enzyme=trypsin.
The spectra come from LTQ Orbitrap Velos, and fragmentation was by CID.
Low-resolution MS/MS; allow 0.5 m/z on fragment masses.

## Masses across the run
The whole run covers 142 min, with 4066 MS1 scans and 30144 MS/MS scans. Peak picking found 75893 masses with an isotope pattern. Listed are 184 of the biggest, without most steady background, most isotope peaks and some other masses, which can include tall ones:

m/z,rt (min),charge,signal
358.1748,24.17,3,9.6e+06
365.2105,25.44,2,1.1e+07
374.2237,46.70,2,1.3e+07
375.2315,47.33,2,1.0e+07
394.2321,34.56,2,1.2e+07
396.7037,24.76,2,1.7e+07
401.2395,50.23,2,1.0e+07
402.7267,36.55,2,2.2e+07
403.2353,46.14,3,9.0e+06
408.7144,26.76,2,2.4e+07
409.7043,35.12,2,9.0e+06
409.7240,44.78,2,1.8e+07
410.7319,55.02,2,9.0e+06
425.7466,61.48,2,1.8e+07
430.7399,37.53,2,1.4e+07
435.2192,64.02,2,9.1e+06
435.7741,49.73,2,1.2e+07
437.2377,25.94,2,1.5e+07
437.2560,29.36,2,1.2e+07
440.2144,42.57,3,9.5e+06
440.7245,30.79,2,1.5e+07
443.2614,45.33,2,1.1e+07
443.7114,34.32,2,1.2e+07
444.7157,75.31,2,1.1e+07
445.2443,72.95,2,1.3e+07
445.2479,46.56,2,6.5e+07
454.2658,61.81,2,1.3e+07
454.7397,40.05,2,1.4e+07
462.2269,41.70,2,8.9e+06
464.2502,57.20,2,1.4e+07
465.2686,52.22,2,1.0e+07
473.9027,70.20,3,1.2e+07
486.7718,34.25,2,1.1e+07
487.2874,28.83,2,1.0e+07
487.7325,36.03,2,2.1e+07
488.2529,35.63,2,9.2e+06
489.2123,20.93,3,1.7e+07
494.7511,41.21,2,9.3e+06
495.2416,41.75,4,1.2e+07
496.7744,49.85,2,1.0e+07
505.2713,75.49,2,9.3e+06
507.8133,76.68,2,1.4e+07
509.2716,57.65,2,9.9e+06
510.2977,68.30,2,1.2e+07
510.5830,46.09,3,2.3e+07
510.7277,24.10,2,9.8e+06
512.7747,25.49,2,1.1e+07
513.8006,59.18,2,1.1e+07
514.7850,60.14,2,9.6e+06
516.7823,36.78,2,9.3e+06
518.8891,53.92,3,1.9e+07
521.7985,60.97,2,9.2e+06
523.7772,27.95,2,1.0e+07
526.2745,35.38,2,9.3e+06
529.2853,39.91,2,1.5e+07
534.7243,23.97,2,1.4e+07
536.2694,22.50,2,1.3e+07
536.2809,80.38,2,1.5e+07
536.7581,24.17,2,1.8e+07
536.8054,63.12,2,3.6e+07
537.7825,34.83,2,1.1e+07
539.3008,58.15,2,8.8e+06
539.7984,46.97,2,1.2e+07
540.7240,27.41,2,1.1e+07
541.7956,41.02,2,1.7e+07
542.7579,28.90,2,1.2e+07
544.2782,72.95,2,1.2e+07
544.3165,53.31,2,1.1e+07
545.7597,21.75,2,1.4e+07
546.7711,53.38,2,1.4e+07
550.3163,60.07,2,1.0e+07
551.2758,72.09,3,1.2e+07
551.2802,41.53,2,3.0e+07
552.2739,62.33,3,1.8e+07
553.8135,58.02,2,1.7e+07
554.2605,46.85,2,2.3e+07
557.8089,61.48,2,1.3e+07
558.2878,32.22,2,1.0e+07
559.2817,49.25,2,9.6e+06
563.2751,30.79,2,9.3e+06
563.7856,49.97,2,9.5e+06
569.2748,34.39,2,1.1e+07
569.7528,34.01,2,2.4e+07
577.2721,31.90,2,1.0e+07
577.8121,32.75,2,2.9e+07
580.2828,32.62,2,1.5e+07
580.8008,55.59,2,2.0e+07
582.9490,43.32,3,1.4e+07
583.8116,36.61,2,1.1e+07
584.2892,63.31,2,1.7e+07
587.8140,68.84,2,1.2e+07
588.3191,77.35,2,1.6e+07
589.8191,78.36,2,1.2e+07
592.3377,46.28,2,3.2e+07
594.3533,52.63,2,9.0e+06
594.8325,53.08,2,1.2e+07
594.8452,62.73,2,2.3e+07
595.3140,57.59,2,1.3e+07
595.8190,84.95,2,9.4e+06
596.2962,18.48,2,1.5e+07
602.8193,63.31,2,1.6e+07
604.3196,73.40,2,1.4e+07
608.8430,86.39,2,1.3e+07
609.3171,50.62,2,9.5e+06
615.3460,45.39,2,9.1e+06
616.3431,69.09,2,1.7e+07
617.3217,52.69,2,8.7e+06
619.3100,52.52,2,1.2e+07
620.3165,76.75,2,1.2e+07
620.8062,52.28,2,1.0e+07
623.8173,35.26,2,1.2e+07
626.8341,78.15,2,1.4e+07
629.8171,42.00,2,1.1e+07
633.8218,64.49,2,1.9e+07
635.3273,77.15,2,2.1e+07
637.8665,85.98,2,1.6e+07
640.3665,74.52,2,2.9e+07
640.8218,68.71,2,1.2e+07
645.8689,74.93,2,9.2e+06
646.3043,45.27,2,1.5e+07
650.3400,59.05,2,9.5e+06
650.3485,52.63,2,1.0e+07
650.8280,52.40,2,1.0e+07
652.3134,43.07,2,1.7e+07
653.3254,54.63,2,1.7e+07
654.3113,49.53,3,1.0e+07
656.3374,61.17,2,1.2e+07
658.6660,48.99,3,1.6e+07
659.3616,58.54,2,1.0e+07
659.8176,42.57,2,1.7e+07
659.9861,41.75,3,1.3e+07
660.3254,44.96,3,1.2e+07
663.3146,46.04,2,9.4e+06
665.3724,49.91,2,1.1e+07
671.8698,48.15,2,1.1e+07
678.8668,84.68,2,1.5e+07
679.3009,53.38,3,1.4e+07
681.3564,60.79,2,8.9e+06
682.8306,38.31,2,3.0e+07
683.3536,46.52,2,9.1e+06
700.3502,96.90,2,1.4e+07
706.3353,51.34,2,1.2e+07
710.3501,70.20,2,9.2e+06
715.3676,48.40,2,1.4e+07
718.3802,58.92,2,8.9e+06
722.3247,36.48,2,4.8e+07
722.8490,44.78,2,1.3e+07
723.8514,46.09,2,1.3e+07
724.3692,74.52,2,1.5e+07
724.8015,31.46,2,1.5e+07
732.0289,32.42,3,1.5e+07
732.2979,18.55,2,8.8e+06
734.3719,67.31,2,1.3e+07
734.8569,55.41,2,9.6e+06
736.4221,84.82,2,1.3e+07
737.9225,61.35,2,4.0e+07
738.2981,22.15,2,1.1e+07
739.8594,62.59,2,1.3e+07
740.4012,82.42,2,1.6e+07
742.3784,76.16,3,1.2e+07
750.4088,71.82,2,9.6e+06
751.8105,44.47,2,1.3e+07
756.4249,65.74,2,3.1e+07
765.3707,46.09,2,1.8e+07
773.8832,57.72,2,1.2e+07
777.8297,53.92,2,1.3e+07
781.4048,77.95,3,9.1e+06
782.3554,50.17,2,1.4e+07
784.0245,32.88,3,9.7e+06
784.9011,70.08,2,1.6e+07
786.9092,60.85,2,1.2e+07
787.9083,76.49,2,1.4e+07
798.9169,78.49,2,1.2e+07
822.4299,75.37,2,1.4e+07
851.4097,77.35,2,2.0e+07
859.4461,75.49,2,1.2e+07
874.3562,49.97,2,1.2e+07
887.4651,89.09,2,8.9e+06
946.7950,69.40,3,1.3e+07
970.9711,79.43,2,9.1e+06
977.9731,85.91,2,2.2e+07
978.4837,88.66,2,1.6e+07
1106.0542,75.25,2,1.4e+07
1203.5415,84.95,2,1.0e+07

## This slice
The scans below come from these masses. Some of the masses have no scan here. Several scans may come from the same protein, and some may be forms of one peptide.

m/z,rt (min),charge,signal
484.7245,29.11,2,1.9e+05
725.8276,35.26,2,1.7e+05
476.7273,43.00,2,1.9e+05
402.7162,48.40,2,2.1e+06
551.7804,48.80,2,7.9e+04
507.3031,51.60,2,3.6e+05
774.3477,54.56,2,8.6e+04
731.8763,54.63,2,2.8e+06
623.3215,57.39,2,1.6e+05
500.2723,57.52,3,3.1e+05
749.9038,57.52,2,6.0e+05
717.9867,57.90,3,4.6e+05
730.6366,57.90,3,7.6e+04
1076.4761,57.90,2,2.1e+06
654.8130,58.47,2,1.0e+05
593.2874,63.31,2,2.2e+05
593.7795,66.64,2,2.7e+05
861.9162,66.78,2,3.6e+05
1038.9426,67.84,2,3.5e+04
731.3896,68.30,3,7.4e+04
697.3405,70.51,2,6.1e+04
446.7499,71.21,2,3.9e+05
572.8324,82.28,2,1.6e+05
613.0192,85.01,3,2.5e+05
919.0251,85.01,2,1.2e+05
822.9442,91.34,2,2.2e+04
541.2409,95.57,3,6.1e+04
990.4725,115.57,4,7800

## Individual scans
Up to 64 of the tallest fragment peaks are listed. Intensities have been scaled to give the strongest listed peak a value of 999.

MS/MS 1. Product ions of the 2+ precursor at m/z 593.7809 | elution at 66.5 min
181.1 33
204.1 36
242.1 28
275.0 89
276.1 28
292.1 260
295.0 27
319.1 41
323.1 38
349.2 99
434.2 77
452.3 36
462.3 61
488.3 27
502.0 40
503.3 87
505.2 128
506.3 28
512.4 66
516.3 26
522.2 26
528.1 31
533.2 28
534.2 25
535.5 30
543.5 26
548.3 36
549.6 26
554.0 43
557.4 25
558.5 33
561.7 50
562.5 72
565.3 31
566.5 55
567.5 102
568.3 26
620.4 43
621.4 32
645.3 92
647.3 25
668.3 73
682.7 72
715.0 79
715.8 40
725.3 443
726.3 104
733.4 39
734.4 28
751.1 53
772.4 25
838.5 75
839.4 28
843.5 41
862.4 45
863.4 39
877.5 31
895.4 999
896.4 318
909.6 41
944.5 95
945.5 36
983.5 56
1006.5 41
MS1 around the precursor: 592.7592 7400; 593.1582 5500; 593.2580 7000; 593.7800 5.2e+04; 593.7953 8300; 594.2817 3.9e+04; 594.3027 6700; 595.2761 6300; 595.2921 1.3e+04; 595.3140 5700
Top candidate: YQGLGYWN[Deamidated]GK [99%]
What each peak is: {"319.1": "y3", "505.2": "y4", "668.3": "y5", "725.3": "y6", "838.5": "y7", "895.4": "y8", "292.1": "b2", "349.2": "b3", "462.3": "b4", "983.5": "b8", "488.3": "y4-NH3", "1006.5": "y9-NH3", "275.0": "b2-NH3", "434.2": "a4", "506.3": "y4 M+1", "726.3": "y6 M+1", "839.4": "y7 M+1", "896.4": "y8 M+1"}

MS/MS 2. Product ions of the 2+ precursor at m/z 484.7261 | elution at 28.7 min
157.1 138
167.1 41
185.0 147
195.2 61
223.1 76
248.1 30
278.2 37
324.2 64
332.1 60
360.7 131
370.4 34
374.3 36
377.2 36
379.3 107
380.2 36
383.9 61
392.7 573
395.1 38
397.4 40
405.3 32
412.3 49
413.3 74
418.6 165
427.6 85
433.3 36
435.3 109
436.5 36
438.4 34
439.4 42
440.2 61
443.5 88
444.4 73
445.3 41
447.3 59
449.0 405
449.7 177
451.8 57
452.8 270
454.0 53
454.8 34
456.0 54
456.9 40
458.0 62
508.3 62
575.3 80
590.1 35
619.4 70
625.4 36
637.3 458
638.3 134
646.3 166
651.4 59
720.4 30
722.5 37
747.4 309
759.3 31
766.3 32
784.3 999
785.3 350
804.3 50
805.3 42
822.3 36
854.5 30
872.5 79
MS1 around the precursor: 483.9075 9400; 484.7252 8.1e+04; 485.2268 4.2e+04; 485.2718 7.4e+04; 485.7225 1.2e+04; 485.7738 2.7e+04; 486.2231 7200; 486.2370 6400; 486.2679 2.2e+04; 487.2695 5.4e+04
Top candidate: ALM[Oxidation]EETMK [99%]
What each peak is: {"278.2": "y2", "379.3": "y3", "508.3": "y4", "637.3": "y5", "784.3": "y6", "392.7": "y6++", "449.0": "y7++", "185.0": "b2", "332.1": "b3", "822.3": "b7", "766.3": "y6-H2O", "167.1": "b2-H2O", "804.3": "b7-H2O", "157.1": "a2", "380.2": "y3 M+1", "638.3": "y5 M+1", "785.3": "y6 M+1"}

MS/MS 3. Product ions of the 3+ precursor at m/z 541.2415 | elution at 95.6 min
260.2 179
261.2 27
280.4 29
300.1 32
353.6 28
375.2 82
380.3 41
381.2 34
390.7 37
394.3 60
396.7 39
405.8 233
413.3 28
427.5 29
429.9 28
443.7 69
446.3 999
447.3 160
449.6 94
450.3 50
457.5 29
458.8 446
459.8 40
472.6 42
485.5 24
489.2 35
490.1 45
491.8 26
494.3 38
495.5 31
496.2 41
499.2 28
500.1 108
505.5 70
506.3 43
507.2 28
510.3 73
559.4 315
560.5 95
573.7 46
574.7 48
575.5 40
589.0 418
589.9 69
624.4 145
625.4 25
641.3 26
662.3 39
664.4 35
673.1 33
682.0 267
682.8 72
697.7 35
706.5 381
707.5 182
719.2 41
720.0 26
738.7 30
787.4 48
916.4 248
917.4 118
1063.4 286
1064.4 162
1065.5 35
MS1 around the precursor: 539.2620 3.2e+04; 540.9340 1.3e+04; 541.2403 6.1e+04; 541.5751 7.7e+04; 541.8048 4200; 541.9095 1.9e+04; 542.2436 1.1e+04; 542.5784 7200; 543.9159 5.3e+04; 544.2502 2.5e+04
Top candidate: SATDEPWESTEELK [25%]; else something unlisted [75%]
What each peak is: {"706.5": "y6", "624.4": "y10++", "375.2": "b4", "787.4": "b7", "394.3": "b7++", "916.4": "b8", "458.8": "b8++", "449.6": "b8-H2O++", "260.2": "y2 or b3", "682.0": "y11++ or b12++", "707.5": "y6 M+1", "917.4": "b8 M+1"}

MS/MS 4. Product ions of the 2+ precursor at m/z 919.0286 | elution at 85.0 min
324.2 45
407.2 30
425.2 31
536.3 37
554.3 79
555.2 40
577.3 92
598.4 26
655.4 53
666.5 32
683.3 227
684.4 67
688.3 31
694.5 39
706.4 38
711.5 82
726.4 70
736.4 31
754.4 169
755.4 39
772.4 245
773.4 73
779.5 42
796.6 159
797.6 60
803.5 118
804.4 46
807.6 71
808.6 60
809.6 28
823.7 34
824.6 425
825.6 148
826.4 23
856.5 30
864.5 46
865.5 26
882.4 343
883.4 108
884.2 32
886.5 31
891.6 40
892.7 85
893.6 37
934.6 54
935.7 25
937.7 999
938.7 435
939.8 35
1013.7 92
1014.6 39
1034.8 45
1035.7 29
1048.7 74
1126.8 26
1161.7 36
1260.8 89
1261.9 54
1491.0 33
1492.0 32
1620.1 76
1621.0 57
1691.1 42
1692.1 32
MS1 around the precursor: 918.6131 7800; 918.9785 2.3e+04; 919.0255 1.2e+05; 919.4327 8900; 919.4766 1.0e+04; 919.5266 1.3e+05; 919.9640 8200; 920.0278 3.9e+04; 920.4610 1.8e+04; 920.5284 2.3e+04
Top candidate: RGIISALLLPPETEEAK [99%]
What each peak is: {"577.3": "y5", "706.4": "y6", "803.5": "y7", "1013.7": "y9", "1126.8": "y10", "598.4": "b6", "711.5": "b7", "824.6": "b8", "937.7": "b9", "1034.8": "b10", "1260.8": "b12", "1491.0": "b14", "1620.1": "b15", "1691.1": "b16", "688.3": "y6-H2O", "694.5": "b7-NH3", "807.6": "b8-NH3", "683.3": "a7", "796.6": "a8", "804.4": "y7 M+1", "825.6": "b8 M+1", "938.7": "b9 M+1", "1014.6": "y9 M+1", "1035.7": "b10 M+1", "1261.9": "b12 M+1", "1492.0": "b14 M+1", "1621.0": "b15 M+1", "1692.1": "b16 M+1"}

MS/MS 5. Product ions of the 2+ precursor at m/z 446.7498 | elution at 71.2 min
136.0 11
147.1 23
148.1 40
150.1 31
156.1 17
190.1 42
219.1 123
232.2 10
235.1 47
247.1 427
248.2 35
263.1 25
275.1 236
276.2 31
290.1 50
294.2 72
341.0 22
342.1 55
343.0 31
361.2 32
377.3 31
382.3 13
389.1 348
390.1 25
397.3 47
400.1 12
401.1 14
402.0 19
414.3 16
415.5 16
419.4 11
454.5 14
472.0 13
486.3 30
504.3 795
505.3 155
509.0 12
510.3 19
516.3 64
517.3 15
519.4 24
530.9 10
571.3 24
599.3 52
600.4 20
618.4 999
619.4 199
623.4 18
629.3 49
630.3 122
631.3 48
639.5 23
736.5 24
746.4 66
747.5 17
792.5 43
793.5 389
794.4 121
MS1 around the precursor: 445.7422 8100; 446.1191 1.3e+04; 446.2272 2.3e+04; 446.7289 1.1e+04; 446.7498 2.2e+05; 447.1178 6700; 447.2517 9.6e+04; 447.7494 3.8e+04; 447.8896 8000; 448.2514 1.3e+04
Top candidate: FNNKLEK [35%]; else FNKNLEK [10%]; else M[Oxidation]LKDNKK [10%]; else something unlisted [45%]
Different peptides fit this precursor.
What each peak is under the best match: {"147.1": "y1", "389.1": "y3", "504.3": "b4", "746.4": "b6", "486.3": "b4-H2O", "599.3": "b5-H2O", "390.1": "y3 M+1", "505.3": "b4 M+1", "747.5": "b6 M+1"}

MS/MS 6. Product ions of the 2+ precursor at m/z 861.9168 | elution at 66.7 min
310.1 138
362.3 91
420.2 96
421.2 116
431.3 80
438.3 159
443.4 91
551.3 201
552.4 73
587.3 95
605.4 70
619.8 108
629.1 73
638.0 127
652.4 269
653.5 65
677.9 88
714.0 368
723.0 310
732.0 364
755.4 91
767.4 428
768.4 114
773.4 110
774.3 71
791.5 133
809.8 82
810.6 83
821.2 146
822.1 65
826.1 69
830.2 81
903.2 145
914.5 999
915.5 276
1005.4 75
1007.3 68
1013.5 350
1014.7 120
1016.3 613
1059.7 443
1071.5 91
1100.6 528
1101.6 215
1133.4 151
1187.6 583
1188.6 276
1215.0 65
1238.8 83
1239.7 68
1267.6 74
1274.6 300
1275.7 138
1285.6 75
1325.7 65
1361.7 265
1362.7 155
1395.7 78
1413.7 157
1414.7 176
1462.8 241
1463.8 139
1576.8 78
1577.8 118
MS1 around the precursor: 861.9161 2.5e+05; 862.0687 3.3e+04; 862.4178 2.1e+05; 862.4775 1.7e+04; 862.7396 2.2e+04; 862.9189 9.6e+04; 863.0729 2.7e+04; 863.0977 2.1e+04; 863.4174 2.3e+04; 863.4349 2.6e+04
Top candidate: FLTSSSSVM[Oxidation]DTLQYK [99%]
What each peak is: {"310.1": "y2", "438.3": "y3", "551.3": "y4", "652.4": "y5", "767.4": "y6", "914.5": "y7", "1013.5": "y8", "1100.6": "y9", "1187.6": "y10", "1274.6": "y11", "638.0": "y11++", "1361.7": "y12", "1462.8": "y13", "732.0": "y13++", "362.3": "b3", "1071.5": "b10", "1285.6": "b12", "1413.7": "b13", "1576.8": "b14", "420.2": "y3-H2O", "723.0": "y13-H2O++", "431.3": "b4-H2O", "605.4": "b6-H2O", "791.5": "b8-H2O", "1267.6": "b12-H2O", "1395.7": "b13-H2O", "421.2": "y3-NH3 or a4", "552.4": "y4 M+1", "653.5": "y5 M+1", "768.4": "y6 M+1", "915.5": "y7 M+1", "1014.7": "y8 M+1", "1101.6": "y9 M+1", "1188.6": "y10 M+1", "1275.7": "y11 M+1", "1362.7": "y12 M+1", "1463.8": "y13 M+1"}

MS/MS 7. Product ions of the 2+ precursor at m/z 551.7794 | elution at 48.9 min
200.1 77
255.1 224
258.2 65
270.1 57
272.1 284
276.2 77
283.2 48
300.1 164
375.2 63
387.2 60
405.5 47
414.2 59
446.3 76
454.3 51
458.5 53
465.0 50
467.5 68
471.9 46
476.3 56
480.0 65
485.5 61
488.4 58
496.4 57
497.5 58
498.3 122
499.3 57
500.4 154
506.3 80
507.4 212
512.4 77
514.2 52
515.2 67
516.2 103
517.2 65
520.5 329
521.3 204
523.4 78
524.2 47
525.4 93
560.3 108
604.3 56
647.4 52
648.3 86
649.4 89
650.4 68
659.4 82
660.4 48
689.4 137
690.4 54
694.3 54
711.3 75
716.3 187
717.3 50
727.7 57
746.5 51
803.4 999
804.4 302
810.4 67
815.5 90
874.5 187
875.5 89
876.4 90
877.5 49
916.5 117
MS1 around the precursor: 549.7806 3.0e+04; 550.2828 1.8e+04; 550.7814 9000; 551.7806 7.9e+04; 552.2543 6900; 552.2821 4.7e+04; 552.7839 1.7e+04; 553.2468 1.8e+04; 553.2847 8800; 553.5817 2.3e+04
Top candidate: WLNENAVEK [98%]
What each peak is: {"276.2": "y2", "375.2": "y3", "446.3": "y4", "560.3": "y5", "689.4": "y6", "803.4": "y7", "916.5": "y8", "300.1": "b2", "414.2": "b3", "258.2": "y2-H2O", "525.4": "b4-H2O", "711.3": "b6-NH3", "810.4": "b7-NH3", "272.1": "a2", "690.4": "y6 M+1", "804.4": "y7 M+1"}

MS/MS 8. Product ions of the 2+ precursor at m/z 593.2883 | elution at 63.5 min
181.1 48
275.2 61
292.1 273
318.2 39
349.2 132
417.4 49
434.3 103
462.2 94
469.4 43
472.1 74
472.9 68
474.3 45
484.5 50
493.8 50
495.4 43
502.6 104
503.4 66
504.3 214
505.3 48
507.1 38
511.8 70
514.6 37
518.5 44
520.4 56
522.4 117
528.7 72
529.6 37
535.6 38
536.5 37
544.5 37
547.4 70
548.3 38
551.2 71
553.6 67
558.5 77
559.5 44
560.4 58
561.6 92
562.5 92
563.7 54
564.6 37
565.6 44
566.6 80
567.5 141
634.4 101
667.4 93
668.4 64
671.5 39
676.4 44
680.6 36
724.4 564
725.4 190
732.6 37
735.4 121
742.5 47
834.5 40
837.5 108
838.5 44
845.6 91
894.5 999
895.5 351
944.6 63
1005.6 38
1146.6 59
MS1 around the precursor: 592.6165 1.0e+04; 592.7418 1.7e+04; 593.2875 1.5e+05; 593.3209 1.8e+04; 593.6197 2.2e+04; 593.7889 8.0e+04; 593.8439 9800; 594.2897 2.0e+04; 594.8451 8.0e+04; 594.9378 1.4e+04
Compared with scan 1, this peptide measures about 0.99 Da lighter. The peaks in common include scan 1's b2, b3 and b4.
Top candidate: YQGLGYWNGK [99%]
What each peak is: {"318.2": "y3", "504.3": "y4", "667.4": "y5", "724.4": "y6", "837.5": "y7", "894.5": "y8", "511.8": "y9++", "292.1": "b2", "349.2": "b3", "462.2": "b4", "1005.6": "y9-NH3", "275.2": "b2-NH3", "434.3": "a4", "505.3": "y4 M+1", "725.4": "y6 M+1", "838.5": "y7 M+1", "895.5": "y8 M+1"}

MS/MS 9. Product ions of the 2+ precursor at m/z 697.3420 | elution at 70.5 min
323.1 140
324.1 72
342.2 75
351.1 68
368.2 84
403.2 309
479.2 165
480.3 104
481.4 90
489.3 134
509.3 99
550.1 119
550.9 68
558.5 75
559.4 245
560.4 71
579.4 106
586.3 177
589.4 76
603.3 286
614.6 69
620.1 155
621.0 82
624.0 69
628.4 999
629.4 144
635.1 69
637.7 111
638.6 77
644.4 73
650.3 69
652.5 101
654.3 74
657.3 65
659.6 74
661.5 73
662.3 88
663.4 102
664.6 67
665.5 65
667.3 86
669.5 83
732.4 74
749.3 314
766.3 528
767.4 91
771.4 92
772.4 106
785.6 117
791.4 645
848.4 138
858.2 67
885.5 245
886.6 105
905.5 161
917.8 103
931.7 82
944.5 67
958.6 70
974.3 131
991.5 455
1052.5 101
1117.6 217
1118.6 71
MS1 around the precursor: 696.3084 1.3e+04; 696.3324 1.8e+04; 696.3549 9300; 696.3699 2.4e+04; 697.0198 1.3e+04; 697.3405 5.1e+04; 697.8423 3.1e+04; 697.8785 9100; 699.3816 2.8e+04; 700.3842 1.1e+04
Top candidate: NVQFNYPQPSVT [90%]
What each peak is: {"403.2": "y4", "628.4": "y6", "791.4": "y7", "905.5": "y8", "1052.5": "y9", "342.2": "b3", "489.3": "b4", "603.3": "b5", "766.3": "b6", "991.5": "b8", "586.3": "b5-NH3", "749.3": "b6-NH3", "974.3": "b8-NH3", "629.4": "y6 M+1", "767.4": "b6 M+1"}

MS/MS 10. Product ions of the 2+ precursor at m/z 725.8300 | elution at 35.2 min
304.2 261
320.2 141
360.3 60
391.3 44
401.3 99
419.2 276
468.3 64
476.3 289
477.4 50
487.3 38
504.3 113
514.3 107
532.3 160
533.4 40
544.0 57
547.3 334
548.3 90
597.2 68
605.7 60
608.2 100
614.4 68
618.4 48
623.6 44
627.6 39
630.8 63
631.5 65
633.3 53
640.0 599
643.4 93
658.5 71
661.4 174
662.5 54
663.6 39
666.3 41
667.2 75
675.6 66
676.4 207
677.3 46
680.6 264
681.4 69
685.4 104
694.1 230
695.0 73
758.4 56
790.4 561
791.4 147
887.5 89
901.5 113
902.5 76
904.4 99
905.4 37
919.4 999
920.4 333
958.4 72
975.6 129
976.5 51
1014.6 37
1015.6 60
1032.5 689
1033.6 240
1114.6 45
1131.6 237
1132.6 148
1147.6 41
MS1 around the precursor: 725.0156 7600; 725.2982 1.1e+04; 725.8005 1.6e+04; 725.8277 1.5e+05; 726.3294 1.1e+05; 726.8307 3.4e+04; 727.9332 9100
Top candidate: TAM[Oxidation]VIENEAGDER [99%]
What each peak is: {"304.2": "y2", "476.3": "y4", "547.3": "y5", "676.4": "y6", "790.4": "y7", "919.4": "y8", "1032.5": "y9", "1131.6": "y10", "640.0": "y11++", "320.2": "b3", "532.3": "b5", "661.4": "b6", "904.4": "b8", "975.6": "b9", "1147.6": "b11", "901.5": "y8-H2O", "1114.6": "y10-NH3", "514.3": "b5-H2O", "643.4": "b6-H2O", "758.4": "b7-NH3", "887.5": "b8-NH3", "958.4": "b9-NH3", "391.3": "a4", "504.3": "a5", "633.3": "a6", "401.3": "b4-H2O or y3-H2O", "419.2": "y3 or b4", "477.4": "y4 M+1", "533.4": "b5 M+1", "548.3": "y5 M+1", "662.5": "b6 M+1", "677.3": "y6 M+1", "791.4": "y7 M+1", "905.4": "b8 M+1", "920.4": "y8 M+1", "976.5": "b9 M+1", "1033.6": "y9 M+1", "1132.6": "y10 M+1"}

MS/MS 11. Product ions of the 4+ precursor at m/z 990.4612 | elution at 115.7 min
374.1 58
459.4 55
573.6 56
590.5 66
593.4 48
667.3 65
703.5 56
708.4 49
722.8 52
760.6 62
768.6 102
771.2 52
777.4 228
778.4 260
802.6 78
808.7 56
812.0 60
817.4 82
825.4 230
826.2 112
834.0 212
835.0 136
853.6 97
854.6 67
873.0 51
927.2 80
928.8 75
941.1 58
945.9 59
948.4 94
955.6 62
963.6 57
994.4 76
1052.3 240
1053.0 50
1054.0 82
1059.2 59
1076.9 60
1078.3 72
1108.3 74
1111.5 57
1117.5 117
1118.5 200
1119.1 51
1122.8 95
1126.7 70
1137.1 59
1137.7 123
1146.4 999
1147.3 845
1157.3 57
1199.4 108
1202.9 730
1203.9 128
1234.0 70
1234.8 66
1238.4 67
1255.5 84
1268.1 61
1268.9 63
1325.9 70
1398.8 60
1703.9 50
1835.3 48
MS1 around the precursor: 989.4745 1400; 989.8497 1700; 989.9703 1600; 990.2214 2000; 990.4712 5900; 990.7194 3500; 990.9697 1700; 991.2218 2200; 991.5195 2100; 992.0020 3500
Top candidate: HLIQTPSGC[Carbamidomethyl]GEQ[Deamidated]N[Deamidated]MIGMTPTVIAVHYLDSTDQWEK [85%]; else something unlisted [15%]
What each peak is: {"1052.3": "y18++", "1117.5": "y19++", "1146.4": "y20++", "1202.9": "y21++", "1268.1": "y22++", "1325.9": "y23++", "927.2": "y24+++", "1122.8": "y30+++", "1199.4": "y32+++", "593.4": "b5", "777.4": "b7", "994.4": "b9", "778.4": "b14++", "928.8": "b17++", "1137.1": "y20-H2O++", "817.4": "b8-NH3", "1119.1": "b21-H2O++"}

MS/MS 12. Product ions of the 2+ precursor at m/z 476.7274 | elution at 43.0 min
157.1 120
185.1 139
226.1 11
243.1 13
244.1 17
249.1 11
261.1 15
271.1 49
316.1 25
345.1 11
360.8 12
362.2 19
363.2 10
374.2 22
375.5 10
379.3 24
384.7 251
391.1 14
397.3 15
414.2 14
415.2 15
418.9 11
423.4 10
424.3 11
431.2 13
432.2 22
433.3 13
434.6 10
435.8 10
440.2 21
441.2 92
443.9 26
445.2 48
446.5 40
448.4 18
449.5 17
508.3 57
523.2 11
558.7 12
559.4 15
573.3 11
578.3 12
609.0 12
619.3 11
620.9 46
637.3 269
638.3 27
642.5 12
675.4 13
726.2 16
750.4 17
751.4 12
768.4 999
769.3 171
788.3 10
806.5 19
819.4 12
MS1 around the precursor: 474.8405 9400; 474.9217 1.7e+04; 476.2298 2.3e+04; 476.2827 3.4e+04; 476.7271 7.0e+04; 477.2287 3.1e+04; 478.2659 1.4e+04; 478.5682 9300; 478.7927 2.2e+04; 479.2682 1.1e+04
Compared with scan 2, this peptide measures about 16.00 Da lighter. The peaks in common include scan 2's b2, y3, y4 and y5. Shifted by that mass, divided by the ion's charge: that scan's b3 to 316.1, y6 to 768.4, y6++ to 384.7, y7++ to 441.2.
Top candidate: ALMEETMK [99%]
What each peak is: {"379.3": "y3", "508.3": "y4", "637.3": "y5", "768.4": "y6", "384.7": "y6++", "441.2": "y7++", "185.1": "b2", "316.1": "b3", "445.2": "b4", "432.2": "y7-H2O++", "157.1": "a2", "638.3": "y5 M+1", "769.3": "y6 M+1"}

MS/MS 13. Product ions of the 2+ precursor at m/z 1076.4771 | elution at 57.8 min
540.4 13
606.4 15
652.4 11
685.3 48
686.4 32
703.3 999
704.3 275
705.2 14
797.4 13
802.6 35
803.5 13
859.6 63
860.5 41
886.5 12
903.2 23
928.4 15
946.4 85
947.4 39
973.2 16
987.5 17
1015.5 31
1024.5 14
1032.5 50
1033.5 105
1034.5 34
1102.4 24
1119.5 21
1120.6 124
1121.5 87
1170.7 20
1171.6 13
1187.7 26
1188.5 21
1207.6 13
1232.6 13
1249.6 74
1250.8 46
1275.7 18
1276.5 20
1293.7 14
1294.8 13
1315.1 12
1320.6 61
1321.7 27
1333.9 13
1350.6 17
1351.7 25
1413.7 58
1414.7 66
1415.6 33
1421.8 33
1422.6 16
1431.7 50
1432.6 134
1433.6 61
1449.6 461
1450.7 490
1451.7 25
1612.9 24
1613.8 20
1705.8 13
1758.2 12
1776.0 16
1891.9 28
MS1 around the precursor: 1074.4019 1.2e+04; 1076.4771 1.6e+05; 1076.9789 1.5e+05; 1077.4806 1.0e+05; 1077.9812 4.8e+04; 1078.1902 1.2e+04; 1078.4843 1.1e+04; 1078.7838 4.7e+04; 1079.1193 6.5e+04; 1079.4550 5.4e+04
Top candidate: YVYNYEAESSSGVPGTADSR [99%]
What each peak is: {"859.6": "y9", "946.4": "y10", "1033.5": "y11", "1120.6": "y12", "1249.6": "y13", "1320.6": "y14", "1449.6": "y15", "1032.5": "b8", "1119.5": "b9", "928.4": "y10-H2O", "1102.4": "b9-NH3", "1188.5": "b10-H2O", "1276.5": "b11-NH3", "703.3": "b5 or y7", "1432.6": "b13-NH3 or y15-NH3", "860.5": "y9 M+1", "947.4": "y10 M+1", "1034.5": "y11 M+1", "1121.5": "y12 M+1", "1250.8": "y13 M+1", "1321.7": "y14 M+1", "1450.7": "y15 M+1"}

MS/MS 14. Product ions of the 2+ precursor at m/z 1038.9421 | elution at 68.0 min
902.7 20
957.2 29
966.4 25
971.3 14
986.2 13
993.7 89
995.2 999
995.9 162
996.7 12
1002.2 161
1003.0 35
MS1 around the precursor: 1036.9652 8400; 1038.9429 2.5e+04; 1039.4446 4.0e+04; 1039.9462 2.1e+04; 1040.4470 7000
Top candidate: SAYITPC[Carbamidomethyl]TTSMSNDVC[Carbamidomethyl]NR [60%]; else something unlisted [40%]
What each peak is: {"995.2": "y8 or b9"}

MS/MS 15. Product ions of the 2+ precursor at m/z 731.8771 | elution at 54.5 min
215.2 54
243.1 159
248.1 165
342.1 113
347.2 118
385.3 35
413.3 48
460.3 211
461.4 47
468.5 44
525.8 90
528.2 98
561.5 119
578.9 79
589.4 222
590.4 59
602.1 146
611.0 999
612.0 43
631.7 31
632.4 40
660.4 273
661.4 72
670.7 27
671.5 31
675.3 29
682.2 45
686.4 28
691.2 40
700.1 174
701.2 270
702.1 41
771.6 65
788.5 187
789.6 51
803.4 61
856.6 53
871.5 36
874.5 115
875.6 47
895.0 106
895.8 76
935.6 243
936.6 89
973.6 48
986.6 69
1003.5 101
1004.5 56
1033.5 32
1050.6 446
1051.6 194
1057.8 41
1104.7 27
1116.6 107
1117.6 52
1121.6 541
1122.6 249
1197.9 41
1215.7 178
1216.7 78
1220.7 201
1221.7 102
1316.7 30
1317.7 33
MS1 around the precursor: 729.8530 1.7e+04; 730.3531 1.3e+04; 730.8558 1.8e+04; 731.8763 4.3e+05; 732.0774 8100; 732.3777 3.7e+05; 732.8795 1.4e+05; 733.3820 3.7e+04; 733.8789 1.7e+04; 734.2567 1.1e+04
Top candidate: LEVADM[Oxidation]QAELVTK [99%]
What each peak is: {"248.1": "y2", "347.2": "y3", "460.3": "y4", "589.4": "y5", "660.4": "y6", "788.5": "y7", "935.6": "y8", "468.5": "y8++", "1050.6": "y9", "525.8": "y9++", "1121.6": "y10", "561.5": "y10++", "1220.7": "y11", "611.0": "y11++", "243.1": "b2", "342.1": "b3", "413.3": "b4", "528.2": "b5", "675.3": "b6", "803.4": "b7", "874.5": "b8", "1003.5": "b9", "1116.6": "b10", "1215.7": "b11", "1316.7": "b12", "1033.5": "y9-NH3", "986.6": "b9-NH3", "215.2": "a2", "385.3": "a4", "461.4": "y4 M+1", "590.4": "y5 M+1", "661.4": "y6 M+1", "789.6": "y7 M+1", "875.6": "b8 M+1", "936.6": "y8 M+1", "1004.5": "b9 M+1", "1051.6": "y9 M+1", "1117.6": "b10 M+1", "1122.6": "y10 M+1", "1216.7": "b11 M+1", "1221.7": "y11 M+1"}

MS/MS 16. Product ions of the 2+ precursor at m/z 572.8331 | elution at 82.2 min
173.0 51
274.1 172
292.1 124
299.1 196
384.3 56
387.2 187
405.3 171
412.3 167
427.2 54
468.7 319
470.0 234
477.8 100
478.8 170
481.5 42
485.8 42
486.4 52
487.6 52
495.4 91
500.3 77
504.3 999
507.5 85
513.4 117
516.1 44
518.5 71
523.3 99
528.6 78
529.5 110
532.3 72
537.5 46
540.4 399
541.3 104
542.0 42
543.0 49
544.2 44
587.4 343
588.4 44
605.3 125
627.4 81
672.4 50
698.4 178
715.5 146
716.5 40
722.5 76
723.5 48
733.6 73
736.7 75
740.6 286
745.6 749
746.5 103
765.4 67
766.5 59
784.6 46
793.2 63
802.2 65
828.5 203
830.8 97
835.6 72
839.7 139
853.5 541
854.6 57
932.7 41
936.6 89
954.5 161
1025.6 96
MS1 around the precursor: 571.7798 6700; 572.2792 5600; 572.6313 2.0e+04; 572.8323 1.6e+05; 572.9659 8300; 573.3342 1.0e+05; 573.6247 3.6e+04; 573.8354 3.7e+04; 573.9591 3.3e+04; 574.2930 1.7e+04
Top candidate: LGQLQSIITAT [99%]
What each peak is: {"292.1": "y3", "405.3": "y4", "518.5": "y5", "605.3": "y6", "733.6": "y7", "299.1": "b3", "412.3": "b4", "540.4": "b5", "627.4": "b6", "740.6": "b7", "853.5": "b8", "954.5": "b9", "1025.6": "b10", "173.0": "y2-H2O", "274.1": "y3-H2O", "387.2": "y4-H2O", "500.3": "y5-H2O", "587.4": "y6-H2O", "715.5": "y7-H2O", "828.5": "y8-H2O", "523.3": "b5-NH3", "722.5": "b7-H2O", "835.6": "b8-H2O", "936.6": "b9-H2O", "384.3": "a4", "541.3": "b5 M+1", "588.4": "y6-H2O M+1", "716.5": "y7-H2O M+1", "854.6": "b8 M+1"}

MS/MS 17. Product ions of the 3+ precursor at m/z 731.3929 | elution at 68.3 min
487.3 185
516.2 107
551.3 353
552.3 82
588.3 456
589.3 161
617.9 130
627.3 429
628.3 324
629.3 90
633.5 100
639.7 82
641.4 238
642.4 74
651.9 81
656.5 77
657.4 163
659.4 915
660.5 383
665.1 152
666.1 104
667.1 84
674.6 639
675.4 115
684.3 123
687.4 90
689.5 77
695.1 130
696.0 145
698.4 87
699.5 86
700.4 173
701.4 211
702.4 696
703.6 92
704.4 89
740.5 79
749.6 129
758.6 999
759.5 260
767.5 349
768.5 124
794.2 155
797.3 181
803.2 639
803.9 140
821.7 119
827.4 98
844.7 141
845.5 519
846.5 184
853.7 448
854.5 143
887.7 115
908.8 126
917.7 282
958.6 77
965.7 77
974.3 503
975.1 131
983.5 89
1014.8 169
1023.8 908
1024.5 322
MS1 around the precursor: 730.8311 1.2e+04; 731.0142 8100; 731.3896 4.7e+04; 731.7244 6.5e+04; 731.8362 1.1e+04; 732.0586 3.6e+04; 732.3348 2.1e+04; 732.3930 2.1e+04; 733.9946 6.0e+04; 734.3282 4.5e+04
Top candidate: HLTAQPAPSSEDLSVATQIVK [99%]
What each peak is: {"487.3": "y4", "588.3": "y5", "659.4": "y6", "758.6": "y7", "845.5": "y8", "958.6": "y9", "821.7": "y16++", "551.3": "b5", "617.9": "b12++", "674.6": "b13++", "767.5": "b15++", "803.2": "b16++", "853.7": "b17++", "917.7": "b18++", "974.3": "b19++", "1023.8": "b20++", "641.4": "y6-H2O", "740.5": "y7-H2O", "552.3": "b5 M+1", "589.3": "y5 M+1", "660.5": "y6 M+1", "759.5": "y7 M+1", "846.5": "y8 M+1"}

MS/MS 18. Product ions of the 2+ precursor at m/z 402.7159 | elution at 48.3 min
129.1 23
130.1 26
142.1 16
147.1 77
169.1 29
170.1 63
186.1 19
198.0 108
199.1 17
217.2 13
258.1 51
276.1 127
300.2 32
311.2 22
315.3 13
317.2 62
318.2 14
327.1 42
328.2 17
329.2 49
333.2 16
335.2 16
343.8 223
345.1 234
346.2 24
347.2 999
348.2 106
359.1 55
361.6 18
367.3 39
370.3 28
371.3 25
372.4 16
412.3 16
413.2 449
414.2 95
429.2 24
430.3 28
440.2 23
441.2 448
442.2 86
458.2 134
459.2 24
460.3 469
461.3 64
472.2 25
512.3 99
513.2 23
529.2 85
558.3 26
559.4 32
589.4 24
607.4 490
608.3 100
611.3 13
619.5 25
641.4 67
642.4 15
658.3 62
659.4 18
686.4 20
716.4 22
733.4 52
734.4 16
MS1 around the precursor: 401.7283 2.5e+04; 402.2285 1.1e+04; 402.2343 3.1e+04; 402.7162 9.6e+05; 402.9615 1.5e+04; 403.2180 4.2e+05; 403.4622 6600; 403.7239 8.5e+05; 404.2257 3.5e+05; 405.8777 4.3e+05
Top candidate: SWADVVK [60%]; else NTQDAKK [15%]; else something unlisted [25%]
Different peptides fit this precursor.
What each peak is under the best match: {"147.1": "y1", "460.3": "y4", "345.1": "b3", "658.3": "b6", "129.1": "y1-H2O", "130.1": "y1-NH3", "327.1": "b3-H2O", "317.2": "a3", "461.3": "y4 M+1", "659.4": "b6 M+1"}

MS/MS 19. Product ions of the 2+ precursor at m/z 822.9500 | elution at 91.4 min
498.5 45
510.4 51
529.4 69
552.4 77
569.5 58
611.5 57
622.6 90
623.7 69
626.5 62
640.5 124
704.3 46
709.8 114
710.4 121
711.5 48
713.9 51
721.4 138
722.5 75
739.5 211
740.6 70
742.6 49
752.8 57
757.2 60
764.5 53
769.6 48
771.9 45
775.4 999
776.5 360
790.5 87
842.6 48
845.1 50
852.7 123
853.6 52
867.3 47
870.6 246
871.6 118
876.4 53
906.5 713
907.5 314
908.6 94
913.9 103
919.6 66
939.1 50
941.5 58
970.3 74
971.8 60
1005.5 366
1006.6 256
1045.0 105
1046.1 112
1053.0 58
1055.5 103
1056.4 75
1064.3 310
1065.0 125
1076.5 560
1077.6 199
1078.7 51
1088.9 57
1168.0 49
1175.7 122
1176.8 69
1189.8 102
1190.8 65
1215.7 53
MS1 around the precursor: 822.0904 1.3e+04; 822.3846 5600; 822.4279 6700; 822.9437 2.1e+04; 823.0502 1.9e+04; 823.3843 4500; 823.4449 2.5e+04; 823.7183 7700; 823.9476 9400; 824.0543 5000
Top candidate: TLLQIAVMPM[Oxidation]LNER [90%]
What each peak is: {"775.4": "y6", "906.5": "y7", "1005.5": "y8", "1076.5": "y9", "1189.8": "y10", "569.5": "b5", "640.5": "b6", "739.5": "b7", "870.6": "b8", "552.4": "b5-NH3", "622.6": "b6-H2O", "842.6": "a8", "740.6": "b7 M+1", "776.5": "y6 M+1", "871.6": "b8 M+1", "907.5": "y7 M+1", "1006.6": "y8 M+1", "1077.6": "y9 M+1", "1190.8": "y10 M+1"}

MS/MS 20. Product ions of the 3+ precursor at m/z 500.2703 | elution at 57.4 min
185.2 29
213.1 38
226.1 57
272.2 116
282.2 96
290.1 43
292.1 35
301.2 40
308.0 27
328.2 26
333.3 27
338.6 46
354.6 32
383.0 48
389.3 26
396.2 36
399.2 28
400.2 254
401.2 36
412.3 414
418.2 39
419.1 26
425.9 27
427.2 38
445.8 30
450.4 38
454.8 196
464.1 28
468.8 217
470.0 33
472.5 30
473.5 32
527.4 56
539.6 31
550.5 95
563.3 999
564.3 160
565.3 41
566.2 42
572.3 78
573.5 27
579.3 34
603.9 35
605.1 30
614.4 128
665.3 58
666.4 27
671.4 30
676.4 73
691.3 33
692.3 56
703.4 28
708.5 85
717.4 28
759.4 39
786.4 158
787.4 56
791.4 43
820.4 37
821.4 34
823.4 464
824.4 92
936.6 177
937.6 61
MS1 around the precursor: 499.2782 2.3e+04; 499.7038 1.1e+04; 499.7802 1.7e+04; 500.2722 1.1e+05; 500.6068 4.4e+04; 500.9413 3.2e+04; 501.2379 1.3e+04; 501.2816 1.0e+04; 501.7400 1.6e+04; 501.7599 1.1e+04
Top candidate: SGM[Oxidation]GLTFLLAPFTK [90%]
What each peak is: {"676.4": "y6", "936.6": "y8", "292.1": "b3", "823.4": "b8", "412.3": "b8++", "692.3": "b7-H2O", "282.2": "y5++ or b6++", "468.8": "y8++ or b9++", "563.3": "b6 or y5", "824.4": "b8 M+1", "937.6": "y8 M+1"}

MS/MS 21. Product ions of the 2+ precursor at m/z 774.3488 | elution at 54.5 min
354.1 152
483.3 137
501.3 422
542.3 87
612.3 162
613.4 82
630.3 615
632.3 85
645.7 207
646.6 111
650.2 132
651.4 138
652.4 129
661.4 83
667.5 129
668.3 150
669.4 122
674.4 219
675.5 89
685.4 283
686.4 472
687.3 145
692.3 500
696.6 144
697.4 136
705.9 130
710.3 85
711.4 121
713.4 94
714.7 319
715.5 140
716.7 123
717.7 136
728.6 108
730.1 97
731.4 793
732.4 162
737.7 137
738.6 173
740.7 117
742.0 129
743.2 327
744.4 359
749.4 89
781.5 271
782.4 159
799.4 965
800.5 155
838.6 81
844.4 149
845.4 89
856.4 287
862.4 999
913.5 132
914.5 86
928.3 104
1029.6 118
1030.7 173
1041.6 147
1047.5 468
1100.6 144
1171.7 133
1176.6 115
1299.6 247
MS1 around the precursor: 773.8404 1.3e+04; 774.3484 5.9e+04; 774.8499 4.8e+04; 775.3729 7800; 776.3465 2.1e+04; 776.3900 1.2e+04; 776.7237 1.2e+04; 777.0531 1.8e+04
Top candidate: EELEGQLGPM[Oxidation]AQET [85%]; else EELEGQLGP[Oxidation]MAQET [15%]
The peaks do not settle the modification site.
What each peak is under the best match: {"692.3": "y6", "749.4": "y7", "862.4": "y8", "1047.5": "y10", "1176.6": "y11", "501.3": "b4", "686.4": "b6", "799.4": "b7", "856.4": "b8", "1100.6": "b10", "1171.7": "b11", "1299.6": "b12", "844.4": "y8-H2O", "354.1": "b3-H2O", "483.3": "b4-H2O", "668.3": "b6-H2O", "781.5": "b7-H2O", "687.3": "b6 M+1", "800.5": "b7 M+1"}

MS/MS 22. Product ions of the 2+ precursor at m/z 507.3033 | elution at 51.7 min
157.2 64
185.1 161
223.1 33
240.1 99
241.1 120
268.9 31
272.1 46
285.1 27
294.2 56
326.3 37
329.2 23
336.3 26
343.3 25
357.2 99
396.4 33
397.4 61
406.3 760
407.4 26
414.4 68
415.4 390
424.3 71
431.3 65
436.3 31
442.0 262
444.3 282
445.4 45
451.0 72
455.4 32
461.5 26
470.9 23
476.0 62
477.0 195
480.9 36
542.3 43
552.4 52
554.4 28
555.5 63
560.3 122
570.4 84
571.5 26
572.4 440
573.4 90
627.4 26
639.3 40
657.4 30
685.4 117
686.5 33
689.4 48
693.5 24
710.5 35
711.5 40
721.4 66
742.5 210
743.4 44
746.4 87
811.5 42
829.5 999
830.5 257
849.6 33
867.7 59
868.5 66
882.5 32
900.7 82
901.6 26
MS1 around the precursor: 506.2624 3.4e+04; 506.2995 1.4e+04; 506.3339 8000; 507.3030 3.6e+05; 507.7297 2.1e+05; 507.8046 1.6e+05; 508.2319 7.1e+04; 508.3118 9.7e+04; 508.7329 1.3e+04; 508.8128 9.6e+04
Top candidate: [Acetyl]-AASGLIPSKK [95%]
What each peak is: {"572.4": "y5", "685.4": "y6", "742.5": "y7", "829.5": "y8", "415.4": "y8++", "900.7": "y9", "185.1": "b2", "272.1": "b3", "329.2": "b4", "554.4": "y5-H2O", "811.5": "y8-H2O", "406.3": "y8-H2O++", "882.5": "y9-H2O", "442.0": "y9-H2O++", "424.3": "b5-H2O", "721.4": "b8-H2O", "157.2": "a2", "573.4": "y5 M+1", "686.5": "y6 M+1", "743.4": "y7 M+1", "830.5": "y8 M+1", "901.6": "y9 M+1"}

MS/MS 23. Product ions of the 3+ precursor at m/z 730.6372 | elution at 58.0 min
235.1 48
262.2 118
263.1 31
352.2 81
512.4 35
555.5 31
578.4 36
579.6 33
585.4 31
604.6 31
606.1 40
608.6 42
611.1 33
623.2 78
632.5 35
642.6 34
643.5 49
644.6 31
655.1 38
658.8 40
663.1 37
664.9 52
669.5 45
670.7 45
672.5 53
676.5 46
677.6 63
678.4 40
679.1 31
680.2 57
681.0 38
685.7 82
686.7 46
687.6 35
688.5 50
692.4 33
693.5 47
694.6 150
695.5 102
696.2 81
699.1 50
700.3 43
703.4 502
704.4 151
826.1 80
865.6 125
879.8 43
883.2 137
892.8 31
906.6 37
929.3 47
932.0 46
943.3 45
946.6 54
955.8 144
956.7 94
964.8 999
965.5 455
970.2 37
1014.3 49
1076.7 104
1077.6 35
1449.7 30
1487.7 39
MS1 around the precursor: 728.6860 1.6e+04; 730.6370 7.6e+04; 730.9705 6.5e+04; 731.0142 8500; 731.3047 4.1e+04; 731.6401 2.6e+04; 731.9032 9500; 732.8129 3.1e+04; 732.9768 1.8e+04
Top candidate: no confident match

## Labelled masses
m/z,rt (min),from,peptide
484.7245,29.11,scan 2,ALM[Oxidation]EETMK
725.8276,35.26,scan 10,TAM[Oxidation]VIENEAGDER
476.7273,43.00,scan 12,ALMEETMK
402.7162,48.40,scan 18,SWADVVK (uncertain)
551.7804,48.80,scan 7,WLNENAVEK
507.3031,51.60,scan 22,[Acetyl]-AASGLIPSKK
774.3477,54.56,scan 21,EELEGQLGPM[Oxidation]AQET (site uncertain)
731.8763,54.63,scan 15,LEVADM[Oxidation]QAELVTK
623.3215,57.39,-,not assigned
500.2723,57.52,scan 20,SGM[Oxidation]GLTFLLAPFTK
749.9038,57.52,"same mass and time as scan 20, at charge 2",SGM[Oxidation]GLTFLLAPFTK
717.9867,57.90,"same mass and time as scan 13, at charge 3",YVYNYEAESSSGVPGTADSR
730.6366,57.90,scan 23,not assigned
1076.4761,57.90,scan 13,YVYNYEAESSSGVPGTADSR
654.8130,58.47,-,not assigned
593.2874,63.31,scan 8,YQGLGYWNGK
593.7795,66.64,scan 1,YQGLGYWN[Deamidated]GK
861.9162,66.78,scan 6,FLTSSSSVM[Oxidation]DTLQYK
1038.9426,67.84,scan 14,SAYITPC[Carbamidomethyl]TTSMSNDVC[Carbamidomethyl]NR (uncertain)
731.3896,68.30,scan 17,HLTAQPAPSSEDLSVATQIVK
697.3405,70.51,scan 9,NVQFNYPQPSVT
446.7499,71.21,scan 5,FNNKLEK (only a guess)
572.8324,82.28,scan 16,LGQLQSIITAT
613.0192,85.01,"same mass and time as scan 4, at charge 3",RGIISALLLPPETEEAK
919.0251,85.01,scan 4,RGIISALLLPPETEEAK
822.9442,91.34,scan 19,TLLQIAVMPM[Oxidation]LNER
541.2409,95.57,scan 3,SATDEPWESTEELK (only a guess)
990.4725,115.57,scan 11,HLIQTPSGC[Carbamidomethyl]GEQ[Deamidated]N[Deamidated]MIGMTPTVIAVHYLDSTDQWEK